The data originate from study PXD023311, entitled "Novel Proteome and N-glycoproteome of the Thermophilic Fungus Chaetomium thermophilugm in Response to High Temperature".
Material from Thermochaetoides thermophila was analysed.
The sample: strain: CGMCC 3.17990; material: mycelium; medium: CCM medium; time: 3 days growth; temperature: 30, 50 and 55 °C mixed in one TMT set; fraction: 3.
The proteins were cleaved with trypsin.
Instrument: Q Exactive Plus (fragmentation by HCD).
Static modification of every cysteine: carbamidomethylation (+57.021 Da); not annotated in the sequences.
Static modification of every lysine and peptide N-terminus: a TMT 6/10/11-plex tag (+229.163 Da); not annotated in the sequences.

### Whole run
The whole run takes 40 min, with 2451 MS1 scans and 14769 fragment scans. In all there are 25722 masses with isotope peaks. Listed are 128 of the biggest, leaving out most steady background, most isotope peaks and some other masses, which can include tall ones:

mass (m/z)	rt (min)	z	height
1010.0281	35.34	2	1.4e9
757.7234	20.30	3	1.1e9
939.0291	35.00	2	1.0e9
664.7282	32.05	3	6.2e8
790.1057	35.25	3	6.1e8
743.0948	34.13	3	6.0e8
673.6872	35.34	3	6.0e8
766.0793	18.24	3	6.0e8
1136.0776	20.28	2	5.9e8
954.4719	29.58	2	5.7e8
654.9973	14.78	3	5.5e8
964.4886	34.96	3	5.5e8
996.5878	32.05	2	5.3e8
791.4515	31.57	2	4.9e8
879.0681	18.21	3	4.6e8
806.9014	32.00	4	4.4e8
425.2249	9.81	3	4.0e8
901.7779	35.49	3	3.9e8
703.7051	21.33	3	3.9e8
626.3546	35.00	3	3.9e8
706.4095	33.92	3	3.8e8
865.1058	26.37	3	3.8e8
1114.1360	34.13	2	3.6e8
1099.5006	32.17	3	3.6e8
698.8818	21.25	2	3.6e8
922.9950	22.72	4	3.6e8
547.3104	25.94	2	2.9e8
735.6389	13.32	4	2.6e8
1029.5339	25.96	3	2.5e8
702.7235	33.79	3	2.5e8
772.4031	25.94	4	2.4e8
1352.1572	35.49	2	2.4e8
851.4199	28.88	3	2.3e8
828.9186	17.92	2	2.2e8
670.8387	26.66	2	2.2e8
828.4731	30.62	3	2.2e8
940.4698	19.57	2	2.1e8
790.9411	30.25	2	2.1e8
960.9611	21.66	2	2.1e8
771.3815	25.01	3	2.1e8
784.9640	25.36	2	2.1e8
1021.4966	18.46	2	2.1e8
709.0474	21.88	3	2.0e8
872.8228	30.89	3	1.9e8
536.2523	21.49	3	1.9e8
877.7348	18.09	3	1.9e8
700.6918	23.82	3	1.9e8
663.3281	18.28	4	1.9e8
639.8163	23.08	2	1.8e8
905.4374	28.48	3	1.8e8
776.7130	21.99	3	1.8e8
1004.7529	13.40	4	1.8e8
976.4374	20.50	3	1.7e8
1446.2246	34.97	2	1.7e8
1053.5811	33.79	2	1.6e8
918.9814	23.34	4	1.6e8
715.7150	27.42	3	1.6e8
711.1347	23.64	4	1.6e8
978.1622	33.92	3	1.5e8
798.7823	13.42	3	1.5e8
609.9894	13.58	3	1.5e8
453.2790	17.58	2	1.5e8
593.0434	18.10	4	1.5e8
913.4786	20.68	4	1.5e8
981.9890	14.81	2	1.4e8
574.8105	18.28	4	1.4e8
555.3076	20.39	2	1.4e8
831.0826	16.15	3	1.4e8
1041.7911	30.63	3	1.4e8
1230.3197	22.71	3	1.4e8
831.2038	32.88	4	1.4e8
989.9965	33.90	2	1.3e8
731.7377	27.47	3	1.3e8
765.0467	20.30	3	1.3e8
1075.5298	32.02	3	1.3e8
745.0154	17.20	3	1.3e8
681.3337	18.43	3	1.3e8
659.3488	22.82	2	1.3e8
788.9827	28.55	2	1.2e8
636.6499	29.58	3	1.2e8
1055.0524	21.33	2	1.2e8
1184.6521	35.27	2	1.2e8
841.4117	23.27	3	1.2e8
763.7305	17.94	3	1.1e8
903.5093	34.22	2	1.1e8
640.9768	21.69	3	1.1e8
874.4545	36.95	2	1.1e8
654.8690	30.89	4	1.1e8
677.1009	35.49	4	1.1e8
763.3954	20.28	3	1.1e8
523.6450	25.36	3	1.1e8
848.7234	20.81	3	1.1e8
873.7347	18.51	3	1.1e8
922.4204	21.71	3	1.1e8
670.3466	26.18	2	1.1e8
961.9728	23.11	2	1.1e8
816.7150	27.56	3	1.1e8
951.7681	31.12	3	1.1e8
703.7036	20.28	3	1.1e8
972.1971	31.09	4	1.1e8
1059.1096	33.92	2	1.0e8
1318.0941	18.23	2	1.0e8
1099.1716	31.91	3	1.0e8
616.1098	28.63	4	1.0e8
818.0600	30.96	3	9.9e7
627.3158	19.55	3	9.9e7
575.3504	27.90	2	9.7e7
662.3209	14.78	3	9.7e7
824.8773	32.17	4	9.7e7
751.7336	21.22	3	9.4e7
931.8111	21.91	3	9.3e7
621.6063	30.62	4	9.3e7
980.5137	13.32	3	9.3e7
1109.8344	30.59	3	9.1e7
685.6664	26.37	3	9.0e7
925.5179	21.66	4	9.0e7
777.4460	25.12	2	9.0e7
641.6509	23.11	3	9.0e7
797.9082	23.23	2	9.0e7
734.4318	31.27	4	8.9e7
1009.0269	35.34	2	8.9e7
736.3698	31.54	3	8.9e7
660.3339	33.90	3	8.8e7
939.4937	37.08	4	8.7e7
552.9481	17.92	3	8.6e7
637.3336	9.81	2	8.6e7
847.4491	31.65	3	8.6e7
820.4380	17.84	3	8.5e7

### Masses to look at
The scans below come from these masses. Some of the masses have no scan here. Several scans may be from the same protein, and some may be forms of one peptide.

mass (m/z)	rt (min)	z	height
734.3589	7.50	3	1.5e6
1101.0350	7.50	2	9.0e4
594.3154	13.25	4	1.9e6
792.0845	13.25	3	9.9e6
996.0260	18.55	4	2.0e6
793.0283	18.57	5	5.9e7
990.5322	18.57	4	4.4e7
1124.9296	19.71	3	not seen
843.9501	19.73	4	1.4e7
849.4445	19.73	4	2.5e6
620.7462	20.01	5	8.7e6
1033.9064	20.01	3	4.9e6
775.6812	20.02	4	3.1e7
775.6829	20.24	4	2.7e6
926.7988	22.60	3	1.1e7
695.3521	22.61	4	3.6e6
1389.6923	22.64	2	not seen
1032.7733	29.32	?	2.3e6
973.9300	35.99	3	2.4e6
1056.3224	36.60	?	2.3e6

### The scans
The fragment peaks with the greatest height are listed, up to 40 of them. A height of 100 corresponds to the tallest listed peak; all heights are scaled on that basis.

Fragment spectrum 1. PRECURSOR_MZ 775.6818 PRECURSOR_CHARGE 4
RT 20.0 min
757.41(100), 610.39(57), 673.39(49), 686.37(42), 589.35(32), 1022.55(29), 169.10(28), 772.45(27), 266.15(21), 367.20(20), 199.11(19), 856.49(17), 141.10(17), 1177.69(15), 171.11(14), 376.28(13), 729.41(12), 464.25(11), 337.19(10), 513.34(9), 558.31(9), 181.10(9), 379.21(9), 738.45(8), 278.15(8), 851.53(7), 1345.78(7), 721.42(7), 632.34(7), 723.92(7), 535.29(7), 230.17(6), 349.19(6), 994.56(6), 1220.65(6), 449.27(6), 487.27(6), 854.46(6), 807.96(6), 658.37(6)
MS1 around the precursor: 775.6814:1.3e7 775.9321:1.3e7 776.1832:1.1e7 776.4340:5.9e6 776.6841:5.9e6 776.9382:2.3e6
Fragment ions: y1 +K (376.28), y2 +H (513.34), y3 +P (610.39), y4 +Q (738.45), y5 +I (851.53), y8 +PTQ (1177.69), y8^2 (589.35), y10 +PA (1345.78), y10^2 (673.39), y10^3 (449.27), y11^2 +T (723.92), y12^2 +P (772.45), y13^2 +A (807.96), y14^2 +P (856.49), b2 +EQ (487.27), b3 +A (558.31), b4 +Q (686.37), b5 +A (757.41), b6 +P (854.46), b8 +PA (1022.55), b10 +PT (1220.65), y4-NH3 (721.42), a4 (658.37), a5 (729.41), a8 (994.56), int. AP-CO (141.10), int. AP (169.10), int. PT-CO (171.11), int. PT-H2O (181.10), int. PT (199.11), int. APP (266.15), int. APPA (337.19), int. PAPT (367.20), int. PPAPT (464.25), int. PAPTPA (535.29), tag ion (230.17)
Peptide candidates:
1) EQAQAPPAPTPAPAPTPAPTQIQPHK, 99%

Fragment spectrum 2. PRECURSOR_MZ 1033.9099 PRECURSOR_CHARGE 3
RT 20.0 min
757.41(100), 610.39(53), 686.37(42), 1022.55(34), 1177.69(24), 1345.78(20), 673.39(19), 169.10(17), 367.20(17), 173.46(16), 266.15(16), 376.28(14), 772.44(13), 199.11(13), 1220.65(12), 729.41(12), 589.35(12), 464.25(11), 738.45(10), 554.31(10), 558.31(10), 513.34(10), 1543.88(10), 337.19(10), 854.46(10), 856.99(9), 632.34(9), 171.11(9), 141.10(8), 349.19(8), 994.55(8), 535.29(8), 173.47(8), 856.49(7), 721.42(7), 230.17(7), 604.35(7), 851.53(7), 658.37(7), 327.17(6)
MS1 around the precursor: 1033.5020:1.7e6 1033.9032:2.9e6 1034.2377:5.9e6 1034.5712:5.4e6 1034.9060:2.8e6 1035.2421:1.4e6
The same neutral mass as scan 1, at another charge and at about the same time. Recurring here: scan 1's y4, y5, y8, y8^2, y10, y10^2, y12^2 and y14^2.
Fragment ions: y1 +K (376.28), y2 +H (513.34), y3 +P (610.39), y4 +Q (738.45), y5 +I (851.53), y8 +PTQ (1177.69), y8^2 (589.35), y10 +PA (1345.78), y10^2 (673.39), y12 +PT (1543.88), y12^2 (772.44), y14^2 +PA (856.49), b3 +EQA (558.31), b4 +Q (686.37), b5 +A (757.41), b6 +P (854.46), b8 +PA (1022.55), b10 +PT (1220.65), y4-NH3 (721.42), a4 (658.37), a5 (729.41), a8 (994.55), int. AP-CO (141.10), int. AP (169.10), int. PT-CO (171.11), int. PT (199.11), int. APP (266.15), int. PTQ (327.17), int. APPA (337.19), int. PAPT (367.20), int. PPAPT (464.25), int. PAPTPA (535.29), tag ion (230.17), y14^2 isotope (856.99)
Peptide candidates:
1) EQAQAPPAPTPAPAPTPAPTQIQPHK, 99%

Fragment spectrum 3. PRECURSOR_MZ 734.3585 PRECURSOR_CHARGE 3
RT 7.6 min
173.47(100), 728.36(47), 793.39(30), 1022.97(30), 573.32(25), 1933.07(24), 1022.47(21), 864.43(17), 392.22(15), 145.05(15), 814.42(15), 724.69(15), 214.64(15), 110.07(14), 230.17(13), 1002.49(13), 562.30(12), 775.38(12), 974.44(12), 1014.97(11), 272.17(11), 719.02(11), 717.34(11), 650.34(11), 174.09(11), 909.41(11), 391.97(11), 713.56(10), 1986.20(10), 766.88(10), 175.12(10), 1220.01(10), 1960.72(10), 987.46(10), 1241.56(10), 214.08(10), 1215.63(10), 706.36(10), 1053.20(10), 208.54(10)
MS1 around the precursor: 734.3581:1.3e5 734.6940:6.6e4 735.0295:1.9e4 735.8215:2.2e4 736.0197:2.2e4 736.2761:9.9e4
Fragment ions: y1 +R (175.12), y2 +P (272.17), y3^2 +R (214.64), b4 (562.30), b6 +SG (706.36), b7 +S (793.39), b8 +A (864.43), y7-NH3 (814.42), y9-NH3 (1002.49), b7-H2O (775.38), parent-H2O^3 (728.36), tag ion (230.17)
Peptide candidates:
1) SSSASGSASGSSSTTSTNRPR, 90%

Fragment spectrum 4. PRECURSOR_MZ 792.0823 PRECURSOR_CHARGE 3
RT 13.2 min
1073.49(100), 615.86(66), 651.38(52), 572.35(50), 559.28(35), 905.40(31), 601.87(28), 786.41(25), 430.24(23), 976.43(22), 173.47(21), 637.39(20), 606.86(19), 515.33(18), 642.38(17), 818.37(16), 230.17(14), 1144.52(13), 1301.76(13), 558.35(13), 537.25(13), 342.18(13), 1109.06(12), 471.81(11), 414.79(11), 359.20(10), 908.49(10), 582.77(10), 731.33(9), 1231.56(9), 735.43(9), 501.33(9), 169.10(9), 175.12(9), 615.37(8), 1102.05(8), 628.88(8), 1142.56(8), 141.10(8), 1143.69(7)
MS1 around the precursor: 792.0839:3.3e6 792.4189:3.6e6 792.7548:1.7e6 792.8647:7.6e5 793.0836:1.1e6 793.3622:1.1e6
Fragment ions: y1 +R (175.12), y3 +PS (359.20), y4 +A (430.24), y5 +E (559.28), y7 +GD (731.33), y8 +S (818.37), y9 +S (905.40), y10 +A (976.43), y11 +P (1073.49), y11^2 (537.25), y12 +A (1144.52), y13 +S (1231.56), b3^2 +KLQ (414.79), b4^2 +N (471.81), b5^2 +S (515.33), b6 +N (1143.69), b6^2 (572.35), b7^2 +S (615.86), b8 +A (1301.76), b8^2 (651.38), b10^2 +PA (735.43), b14^2 (908.49), y3-NH3 (342.18), b7-H2O^2 (606.86), b8-H2O^2 (642.38), parent-NH3^3 (786.41), int. AP-CO (141.10), int. AP (169.10), tag ion (230.17)
Peptide candidates:
1) KLQNSNSAPASSGDEAPSR, 99%

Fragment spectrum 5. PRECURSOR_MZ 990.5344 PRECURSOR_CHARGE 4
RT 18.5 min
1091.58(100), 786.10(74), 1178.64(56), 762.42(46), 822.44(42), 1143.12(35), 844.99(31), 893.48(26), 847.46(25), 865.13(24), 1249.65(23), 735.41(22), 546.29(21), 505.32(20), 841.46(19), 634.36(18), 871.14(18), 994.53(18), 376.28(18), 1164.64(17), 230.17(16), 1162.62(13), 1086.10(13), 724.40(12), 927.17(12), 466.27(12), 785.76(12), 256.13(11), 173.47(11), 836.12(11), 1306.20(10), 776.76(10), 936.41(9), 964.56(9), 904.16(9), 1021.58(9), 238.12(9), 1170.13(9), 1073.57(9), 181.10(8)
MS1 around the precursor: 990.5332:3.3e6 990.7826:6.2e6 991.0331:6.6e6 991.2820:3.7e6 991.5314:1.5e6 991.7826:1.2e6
Fragment ions: y1 +K (376.28), y2 +E (505.32), y3 +E (634.36), y4 +T (735.41), y5 +S (822.44), y6 +A (893.48), y7 +T (994.53), y8 +P (1091.58), y8^2 (546.29), y9 +A (1162.62), y10 +S (1249.65), b4^2 (466.27), b9^2 (844.99), b12^2 +PAA (964.56), b13^2 +N (1021.58), b14^2 +E (1086.10), b14^3 (724.40), b15^2 +N (1143.12), b15^3 (762.42), b16^2 +A (1178.64), b16^3 (786.10), b18^3 +PS (847.46), b19^2 +A (1306.20), b19^3 (871.14), b20^3 +V (904.16), y8-H2O (1073.57), b16-NH3^2 (1170.13), int. APS-H2O (238.12), int. APS (256.13), tag ion (230.17)
Peptide candidates:
1) DNKDTVAEKPAANENAPSAVSAPTASTEEK, 99%

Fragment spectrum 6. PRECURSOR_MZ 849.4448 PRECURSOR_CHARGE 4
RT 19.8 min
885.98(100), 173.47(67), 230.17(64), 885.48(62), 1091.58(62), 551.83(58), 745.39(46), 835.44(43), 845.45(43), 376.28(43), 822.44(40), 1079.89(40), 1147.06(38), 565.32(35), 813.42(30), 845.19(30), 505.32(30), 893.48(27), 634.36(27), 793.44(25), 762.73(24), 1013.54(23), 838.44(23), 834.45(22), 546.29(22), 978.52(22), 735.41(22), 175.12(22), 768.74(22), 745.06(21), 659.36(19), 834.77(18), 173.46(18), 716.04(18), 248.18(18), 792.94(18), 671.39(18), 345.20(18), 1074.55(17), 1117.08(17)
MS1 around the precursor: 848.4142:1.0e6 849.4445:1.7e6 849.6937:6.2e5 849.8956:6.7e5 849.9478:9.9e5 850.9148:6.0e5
Fragment ions: nothing assigned
Peptide candidates: unidentified

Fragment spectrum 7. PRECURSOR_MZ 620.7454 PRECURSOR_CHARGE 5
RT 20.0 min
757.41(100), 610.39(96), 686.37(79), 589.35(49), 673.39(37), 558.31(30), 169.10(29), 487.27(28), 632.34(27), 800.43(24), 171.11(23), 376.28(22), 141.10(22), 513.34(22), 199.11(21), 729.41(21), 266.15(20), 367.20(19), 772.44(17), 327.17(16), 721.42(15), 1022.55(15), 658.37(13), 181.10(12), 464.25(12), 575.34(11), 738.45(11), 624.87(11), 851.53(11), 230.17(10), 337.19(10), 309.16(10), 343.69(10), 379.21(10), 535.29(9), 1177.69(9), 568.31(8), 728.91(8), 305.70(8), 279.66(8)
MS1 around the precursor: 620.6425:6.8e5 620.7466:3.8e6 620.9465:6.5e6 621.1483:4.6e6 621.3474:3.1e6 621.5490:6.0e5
Same neutral mass as scan 1, at another charge and at about the same time. Shared peaks include scan 1's y2, y3, y4, y5, y8, y8^2, y10^2 and y12^2.
Fragment ions: y1 +K (376.28), y2 +H (513.34), y3 +P (610.39), y3^2 (305.70), y4 +Q (738.45), y5 +I (851.53), y8 +PTQ (1177.69), y8^2 (589.35), y9^2 +A (624.87), y10^2 +P (673.39), y12^2 +PT (772.44), b2 +EQ (487.27), b3 +A (558.31), b4 +Q (686.37), b5 +A (757.41), b8 +PPA (1022.55), y4-NH3 (721.42), a4 (658.37), a5 (729.41), int. AP-CO (141.10), int. AP (169.10), int. PT-CO (171.11), int. PT-H2O (181.10), int. PT (199.11), int. APP (266.15), int. PTQ-H2O (309.16), int. PTQ (327.17), int. APPA (337.19), int. PAPT (367.20), int. PPAPT (464.25), int. PAPTPA (535.29), int. PTQIQ (568.31), tag ion (230.17)
Peptide candidates:
1) EQAQAPPAPTPAPAPTPAPTQIQPHK, 99%

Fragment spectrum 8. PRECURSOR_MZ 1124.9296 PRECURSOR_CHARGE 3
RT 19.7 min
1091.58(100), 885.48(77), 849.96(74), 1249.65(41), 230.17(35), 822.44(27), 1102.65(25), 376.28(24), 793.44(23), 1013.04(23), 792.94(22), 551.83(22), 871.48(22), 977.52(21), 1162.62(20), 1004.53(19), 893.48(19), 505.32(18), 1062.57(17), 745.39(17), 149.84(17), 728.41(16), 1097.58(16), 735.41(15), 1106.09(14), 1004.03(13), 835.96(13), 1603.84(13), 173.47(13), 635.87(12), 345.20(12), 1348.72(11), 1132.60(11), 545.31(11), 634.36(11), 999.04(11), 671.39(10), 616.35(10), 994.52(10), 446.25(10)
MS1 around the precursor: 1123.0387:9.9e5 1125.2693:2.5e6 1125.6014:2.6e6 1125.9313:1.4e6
Against scan 5, this peptide measures about 586.34 Da lighter. Recurring here: scan 5's y3, y4, y5, y6, y7, y8, y9 and y10. Moved by the same mass, divided by the ion's charge: that scan's b9^2 to 551.83 (b6^2 here), b12^2 to 671.39 (b9^2 here), b13^2 to 728.41 (b10^2 here), b14^2 to 792.94 (b11^2 here), b15^2 to 849.96 (b12^2 here).
Fragment ions: y1 +K (376.28), y2 +E (505.32), y3 +E (634.36), y4 +T (735.41), y5 +S (822.44), y6 +A (893.48), y7 +T (994.52), y8 +P (1091.58), y9 +A (1162.62), y10 +S (1249.65), y11 +V (1348.72), y14 +PSA (1603.84), b1 +D (345.20), b2 +T (446.25), b3 +V (545.31), b4 +A (616.35), b5 +E (745.39), b6 +K (1102.65), b6^2 (551.83), b8^2 +PA (635.87), b9^2 +A (671.39), b10^2 +N (728.41), b11^2 +E (792.94), b12^2 +N (849.96), b13^2 +A (885.48), b15^2 +PS (977.52), b16^2 +A (1013.04), b17^2 +V (1062.57), b18^2 +S (1106.09), b16-H2O^2 (1004.03), b16-NH3^2 (1004.53), b18-NH3^2 (1097.58), b19-H2O^2 (1132.60), tag ion (230.17), b11^2 isotope (793.44)
Peptide candidates:
1) DTVAEKPAANENAPSAVSAPTASTEEK, 99%

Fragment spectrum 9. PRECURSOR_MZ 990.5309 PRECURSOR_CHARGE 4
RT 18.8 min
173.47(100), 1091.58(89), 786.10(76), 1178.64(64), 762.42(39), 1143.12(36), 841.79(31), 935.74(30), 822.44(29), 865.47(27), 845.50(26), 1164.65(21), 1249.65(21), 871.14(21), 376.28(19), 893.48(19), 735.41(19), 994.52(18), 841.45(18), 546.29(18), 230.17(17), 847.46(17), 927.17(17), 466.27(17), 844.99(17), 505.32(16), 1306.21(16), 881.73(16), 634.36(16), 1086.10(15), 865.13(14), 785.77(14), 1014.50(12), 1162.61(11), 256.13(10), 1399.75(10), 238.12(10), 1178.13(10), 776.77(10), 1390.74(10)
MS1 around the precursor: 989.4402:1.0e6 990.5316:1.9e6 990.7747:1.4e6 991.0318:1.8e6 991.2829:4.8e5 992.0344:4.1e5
The same precursor as scan 5 and at about the same time. The peaks in common include that scan's y4, y5, y6, y7, y8, y8^2, y9 and y10.
Fragment ions: y1 +K (376.28), y2 +E (505.32), y3 +E (634.36), y4 +T (735.41), y5 +S (822.44), y6 +A (893.48), y7 +T (994.52), y8 +P (1091.58), y8^2 (546.29), y9 +A (1162.61), y10 +S (1249.65), b4^2 (466.27), b9^2 (844.99), b14^2 (1086.10), b15^2 +N (1143.12), b15^3 (762.42), b16^2 +A (1178.64), b16^3 (786.10), b18^3 +PS (847.46), b19^2 +A (1306.21), b19^3 (871.14), b21-NH3^2 (1390.74), int. APS-H2O (238.12), int. APS (256.13), tag ion (230.17), b9^2 isotope (845.50)
Peptide candidates:
1) DNKDTVAEKPAANENAPSAVSAPTASTEEK, 99%

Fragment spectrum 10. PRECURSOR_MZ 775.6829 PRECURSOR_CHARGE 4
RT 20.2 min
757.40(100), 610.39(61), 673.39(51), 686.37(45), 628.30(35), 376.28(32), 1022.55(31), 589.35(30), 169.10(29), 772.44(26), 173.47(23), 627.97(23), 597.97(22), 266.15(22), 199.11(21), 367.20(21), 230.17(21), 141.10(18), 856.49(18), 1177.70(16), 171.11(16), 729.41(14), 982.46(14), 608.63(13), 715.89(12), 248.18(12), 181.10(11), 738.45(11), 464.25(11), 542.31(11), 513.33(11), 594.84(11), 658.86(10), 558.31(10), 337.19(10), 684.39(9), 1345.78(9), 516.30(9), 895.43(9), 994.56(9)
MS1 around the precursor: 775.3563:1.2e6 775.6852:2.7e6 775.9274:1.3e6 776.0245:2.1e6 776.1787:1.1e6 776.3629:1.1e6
The same precursor as scan 1 and at about the same time. The peaks in common include scan 1's y3, y4, y8, y8^2, y10, y10^2, y12^2 and y14^2.
Fragment ions: y1 +K (376.28), y2 +H (513.33), y3 +P (610.39), y4 +Q (738.45), y8 (1177.70), y8^2 (589.35), y10 +PA (1345.78), y10^2 (673.39), y12^2 +PT (772.44), y14^2 +PA (856.49), b3 +EQA (558.31), b4 +Q (686.37), b5 +A (757.40), b8 +PPA (1022.55), a5 (729.41), a8 (994.56), int. AP-CO (141.10), int. AP (169.10), int. PT-CO (171.11), int. PT-H2O (181.10), int. PT (199.11), int. APP (266.15), int. APPA (337.19), int. PAPT (367.20), int. PPAPT (464.25), tag ion (230.17)
Peptide candidates:
1) EQAQAPPAPTPAPAPTPAPTQIQPHK, 90%

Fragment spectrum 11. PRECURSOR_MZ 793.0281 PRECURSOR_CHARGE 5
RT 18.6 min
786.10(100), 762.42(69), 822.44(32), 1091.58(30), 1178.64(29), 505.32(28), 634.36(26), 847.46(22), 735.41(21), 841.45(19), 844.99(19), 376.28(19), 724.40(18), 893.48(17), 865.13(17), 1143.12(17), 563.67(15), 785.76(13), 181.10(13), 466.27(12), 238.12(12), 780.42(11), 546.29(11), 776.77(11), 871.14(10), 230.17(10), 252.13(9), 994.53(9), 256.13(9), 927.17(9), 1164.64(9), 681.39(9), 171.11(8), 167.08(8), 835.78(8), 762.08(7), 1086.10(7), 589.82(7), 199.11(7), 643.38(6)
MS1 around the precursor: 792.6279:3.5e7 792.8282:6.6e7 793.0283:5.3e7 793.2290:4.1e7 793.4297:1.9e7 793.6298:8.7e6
Fragment ions: y1 +K (376.28), y2 +E (505.32), y3 +E (634.36), y4 +T (735.41), y5 +S (822.44), y6 +A (893.48), y7 +T (994.53), y8 +P (1091.58), y8^2 (546.29), b4^2 (466.27), b9^2 (844.99), b9^3 (563.67), b12^3 +PAA (643.38), b13^3 +N (681.39), b14^2 +E (1086.10), b14^3 (724.40), b15^2 +N (1143.12), b15^3 (762.42), b16^2 +A (1178.64), b16^3 (786.10), b18^3 +PS (847.46), b19^3 +A (871.14), int. VA (171.11), int. PT-H2O (181.10), int. PT (199.11), int. APS-H2O (238.12), int. APS (256.13), tag ion (230.17)
Peptide candidates:
1) DNKDTVAEKPAANENAPSAVSAPTASTEEK via the M+2 peak, 99%

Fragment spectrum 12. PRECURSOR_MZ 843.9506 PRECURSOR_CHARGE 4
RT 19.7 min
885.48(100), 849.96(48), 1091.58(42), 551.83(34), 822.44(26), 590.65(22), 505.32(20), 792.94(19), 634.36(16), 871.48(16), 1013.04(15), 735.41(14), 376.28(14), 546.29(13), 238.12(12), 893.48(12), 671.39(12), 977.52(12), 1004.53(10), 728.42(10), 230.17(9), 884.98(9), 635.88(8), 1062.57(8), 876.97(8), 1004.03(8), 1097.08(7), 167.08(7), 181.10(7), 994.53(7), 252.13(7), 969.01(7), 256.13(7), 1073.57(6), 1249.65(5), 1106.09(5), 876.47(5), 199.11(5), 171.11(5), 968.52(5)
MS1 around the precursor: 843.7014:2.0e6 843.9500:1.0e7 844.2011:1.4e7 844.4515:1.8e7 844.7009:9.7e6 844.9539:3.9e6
The same neutral mass as scan 8, at another charge and at about the same time. The peaks in common include scan 8's y2, y3, y4, y5, y6, y7, y8 and y10.
Fragment ions: y1 +K (376.28), y2 +E (505.32), y3 +E (634.36), y4 +T (735.41), y5 +S (822.44), y6 +A (893.48), y7 +T (994.53), y8 +P (1091.58), y8^2 (546.29), y10 +SA (1249.65), b6^2 (551.83), b8^2 +PA (635.88), b9^2 +A (671.39), b10^2 +N (728.42), b11^2 +E (792.94), b12^2 +N (849.96), b13^2 +A (885.48), b15^2 +PS (977.52), b16^2 +A (1013.04), b17^2 +V (1062.57), b18^2 +S (1106.09), y8-H2O (1073.57), b13-H2O^2 (876.47), b13-NH3^2 (876.97), b15-H2O^2 (968.52), b15-NH3^2 (969.01), b16-H2O^2 (1004.03), b16-NH3^2 (1004.53), b18-H2O^2 (1097.08), int. VA (171.11), int. PT-H2O (181.10), int. PT (199.11), int. APS-H2O (238.12), int. APS (256.13), tag ion (230.17)
Peptide candidates:
1) DTVAEKPAANENAPSAVSAPTASTEEK, 99%

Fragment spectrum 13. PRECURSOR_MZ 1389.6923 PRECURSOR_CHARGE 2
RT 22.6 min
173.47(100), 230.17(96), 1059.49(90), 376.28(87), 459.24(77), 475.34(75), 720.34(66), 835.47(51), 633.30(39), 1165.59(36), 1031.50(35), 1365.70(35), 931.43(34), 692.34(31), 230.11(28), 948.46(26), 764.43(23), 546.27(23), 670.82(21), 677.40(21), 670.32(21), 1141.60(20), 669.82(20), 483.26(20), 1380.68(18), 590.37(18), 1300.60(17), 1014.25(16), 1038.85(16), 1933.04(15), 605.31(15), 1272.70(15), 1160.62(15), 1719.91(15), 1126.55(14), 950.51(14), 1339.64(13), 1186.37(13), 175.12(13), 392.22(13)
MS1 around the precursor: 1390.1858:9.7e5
Fragment ions: y1 +K (376.28), y2 +V (475.34), y3 +D (590.37), y4 +S (677.40), y5 +S (764.43), y6 +A (835.47), y7 +D (950.51), y9 +SQ (1165.59), y11 +SL (1365.70), y15 (1719.91), b3 +GGD (459.24), b4 +S (546.27), b5 +S (633.30), b6 +S (720.34), b8 +PN (931.43), b9 +Q (1059.49), b12 +PGS (1300.60), a5 (605.31), a6 (692.34), a9 (1031.50), parent-H2O^2 (1380.68), tag ion (230.17)
Peptide candidates:
1) GGDSSSPNQPGSISLSQDASSDVK, 99%

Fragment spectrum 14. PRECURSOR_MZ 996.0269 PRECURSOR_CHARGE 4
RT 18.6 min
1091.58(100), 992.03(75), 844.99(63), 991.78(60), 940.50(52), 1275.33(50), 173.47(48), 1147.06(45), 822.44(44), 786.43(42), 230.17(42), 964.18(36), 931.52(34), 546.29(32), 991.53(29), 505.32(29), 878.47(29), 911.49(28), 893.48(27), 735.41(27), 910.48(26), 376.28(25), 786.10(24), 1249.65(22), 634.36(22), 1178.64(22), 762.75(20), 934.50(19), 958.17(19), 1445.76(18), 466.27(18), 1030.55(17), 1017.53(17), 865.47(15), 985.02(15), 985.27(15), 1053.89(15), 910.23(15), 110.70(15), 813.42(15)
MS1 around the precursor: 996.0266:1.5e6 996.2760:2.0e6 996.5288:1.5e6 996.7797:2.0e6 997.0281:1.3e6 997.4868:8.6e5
Fragment ions: nothing assigned
Peptide candidates: no confident match

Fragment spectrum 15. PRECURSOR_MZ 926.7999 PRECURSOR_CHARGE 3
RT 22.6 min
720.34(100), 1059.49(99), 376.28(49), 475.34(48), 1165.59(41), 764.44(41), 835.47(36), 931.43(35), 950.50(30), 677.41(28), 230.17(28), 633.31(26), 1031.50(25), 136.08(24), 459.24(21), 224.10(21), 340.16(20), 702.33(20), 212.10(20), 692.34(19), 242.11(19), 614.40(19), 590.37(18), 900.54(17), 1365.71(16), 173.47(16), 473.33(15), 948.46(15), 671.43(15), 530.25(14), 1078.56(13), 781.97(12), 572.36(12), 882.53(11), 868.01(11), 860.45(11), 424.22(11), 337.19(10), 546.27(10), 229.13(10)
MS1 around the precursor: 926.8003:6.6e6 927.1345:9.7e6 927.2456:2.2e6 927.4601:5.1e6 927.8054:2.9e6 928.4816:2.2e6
Same neutral mass as scan 13, in a different charge state and at about the same time. The peaks in common include that scan's y2, y3, y4, y5, y6, y7, y9 and y11.
Fragment ions: y1 +K (376.28), y2 +V (475.34), y3 +D (590.37), y4 +S (677.41), y5 +S (764.44), y6 +A (835.47), y7 +D (950.50), y8 +Q (1078.56), y9 +S (1165.59), y11 +SL (1365.71), y15^2 (860.45), b3 +GGD (459.24), b4 +S (546.27), b5 +S (633.31), b6 +S (720.34), b8 +PN (931.43), b9 +Q (1059.49), y3-H2O (572.36), b6-H2O (702.33), a6 (692.34), a9 (1031.50), int. PN (212.10), int. PGS-H2O (224.10), int. PGS (242.11), int. PNQ (340.16), tag ion (230.17)
Peptide candidates:
1) GGDSSSPNQPGSISLSQDASSDVK, 99%

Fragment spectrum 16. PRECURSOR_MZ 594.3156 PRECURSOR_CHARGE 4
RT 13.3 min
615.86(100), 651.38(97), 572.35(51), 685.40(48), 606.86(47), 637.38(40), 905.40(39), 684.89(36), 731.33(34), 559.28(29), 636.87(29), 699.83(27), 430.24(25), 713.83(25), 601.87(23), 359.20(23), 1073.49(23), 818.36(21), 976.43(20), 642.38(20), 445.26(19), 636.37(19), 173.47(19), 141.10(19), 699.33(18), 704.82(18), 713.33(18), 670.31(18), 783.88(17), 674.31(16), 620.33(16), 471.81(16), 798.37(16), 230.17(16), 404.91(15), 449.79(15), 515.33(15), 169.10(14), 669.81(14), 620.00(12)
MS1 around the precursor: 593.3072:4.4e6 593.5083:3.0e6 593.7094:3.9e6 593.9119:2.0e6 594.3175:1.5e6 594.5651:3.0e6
The same neutral mass as scan 4, in a different charge state and at about the same time. Shared peaks include scan 4's y3, y4, y5, y7, y8, y9, y10 and y11.
Fragment ions: y3 +PSR (359.20), y4 +A (430.24), y5 +E (559.28), y6 +D (674.31), y7 +G (731.33), y8 +S (818.36), y9 +S (905.40), y10 +A (976.43), y11 +P (1073.49), b4^2 (471.81), b5^2 +S (515.33), b6^2 +N (572.35), b7^2 +S (615.86), b8^2 +A (651.38), y7-H2O (713.33), b7-H2O^2 (606.86), b8-H2O^2 (642.38), int. AP-CO (141.10), int. AP (169.10), tag ion (230.17)
Peptide candidates:
1) KLQNSNSAPASSGDEAPSR, 99%

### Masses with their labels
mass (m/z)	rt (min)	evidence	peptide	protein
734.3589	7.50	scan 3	SSSASGSASGSSSTTSTNRPR	Uncharacterized protein (G0S3Y5)
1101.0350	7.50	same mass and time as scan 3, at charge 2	SSSASGSASGSSSTTSTNRPR	Uncharacterized protein (G0S3Y5)
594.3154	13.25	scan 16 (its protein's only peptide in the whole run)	KLQNSNSAPASSGDEAPSR	Serine/threonine-protein kinase MEC1 (G0S1R8) (rests on one peptide)
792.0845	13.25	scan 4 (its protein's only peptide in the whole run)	KLQNSNSAPASSGDEAPSR	Serine/threonine-protein kinase MEC1 (G0S1R8) (rests on one peptide)
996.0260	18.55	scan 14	unknown	-
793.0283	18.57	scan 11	DNKDTVAEKPAANENAPSAVSAPTASTEEK via the M+2 peak	SAP domain-containing protein (G0SH02)
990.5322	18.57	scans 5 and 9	DNKDTVAEKPAANENAPSAVSAPTASTEEK	SAP domain-containing protein (G0SH02)
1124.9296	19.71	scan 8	DTVAEKPAANENAPSAVSAPTASTEEK	SAP domain-containing protein (G0SH02)
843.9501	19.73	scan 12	DTVAEKPAANENAPSAVSAPTASTEEK	SAP domain-containing protein (G0SH02)
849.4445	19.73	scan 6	unknown	-
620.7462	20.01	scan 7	EQAQAPPAPTPAPAPTPAPTQIQPHK	Uncharacterized protein (G0S3Y5)
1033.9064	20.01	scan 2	EQAQAPPAPTPAPAPTPAPTQIQPHK	Uncharacterized protein (G0S3Y5)
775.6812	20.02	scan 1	EQAQAPPAPTPAPAPTPAPTQIQPHK	Uncharacterized protein (G0S3Y5)
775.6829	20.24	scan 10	EQAQAPPAPTPAPAPTPAPTQIQPHK	Uncharacterized protein (G0S3Y5)
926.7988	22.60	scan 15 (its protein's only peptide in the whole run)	GGDSSSPNQPGSISLSQDASSDVK	Putative transcription factor (G0SDI4) (rests on one peptide)
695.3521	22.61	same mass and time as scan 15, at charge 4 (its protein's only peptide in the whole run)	GGDSSSPNQPGSISLSQDASSDVK	Putative transcription factor (G0SDI4) (rests on one peptide)
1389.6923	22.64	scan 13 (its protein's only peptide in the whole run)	GGDSSSPNQPGSISLSQDASSDVK	Putative transcription factor (G0SDI4) (rests on one peptide)
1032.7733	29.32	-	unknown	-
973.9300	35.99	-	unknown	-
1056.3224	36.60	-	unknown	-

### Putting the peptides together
- Scans 1, 2, 3, 7 and 10: 2 peptides of Uncharacterized protein (CTHT_0039320, G0S3Y5, Chaetomium thermophilum). These scans cover residues 171-191 and 667-692 of its 1262 residues.
- Scans 5, 8, 9, 11 and 12: 2 peptides of SAP domain-containing protein (CTHT_0068190, G0SH02, Chaetomium thermophilum). These scans cover residues 81-110 of its 300 residues.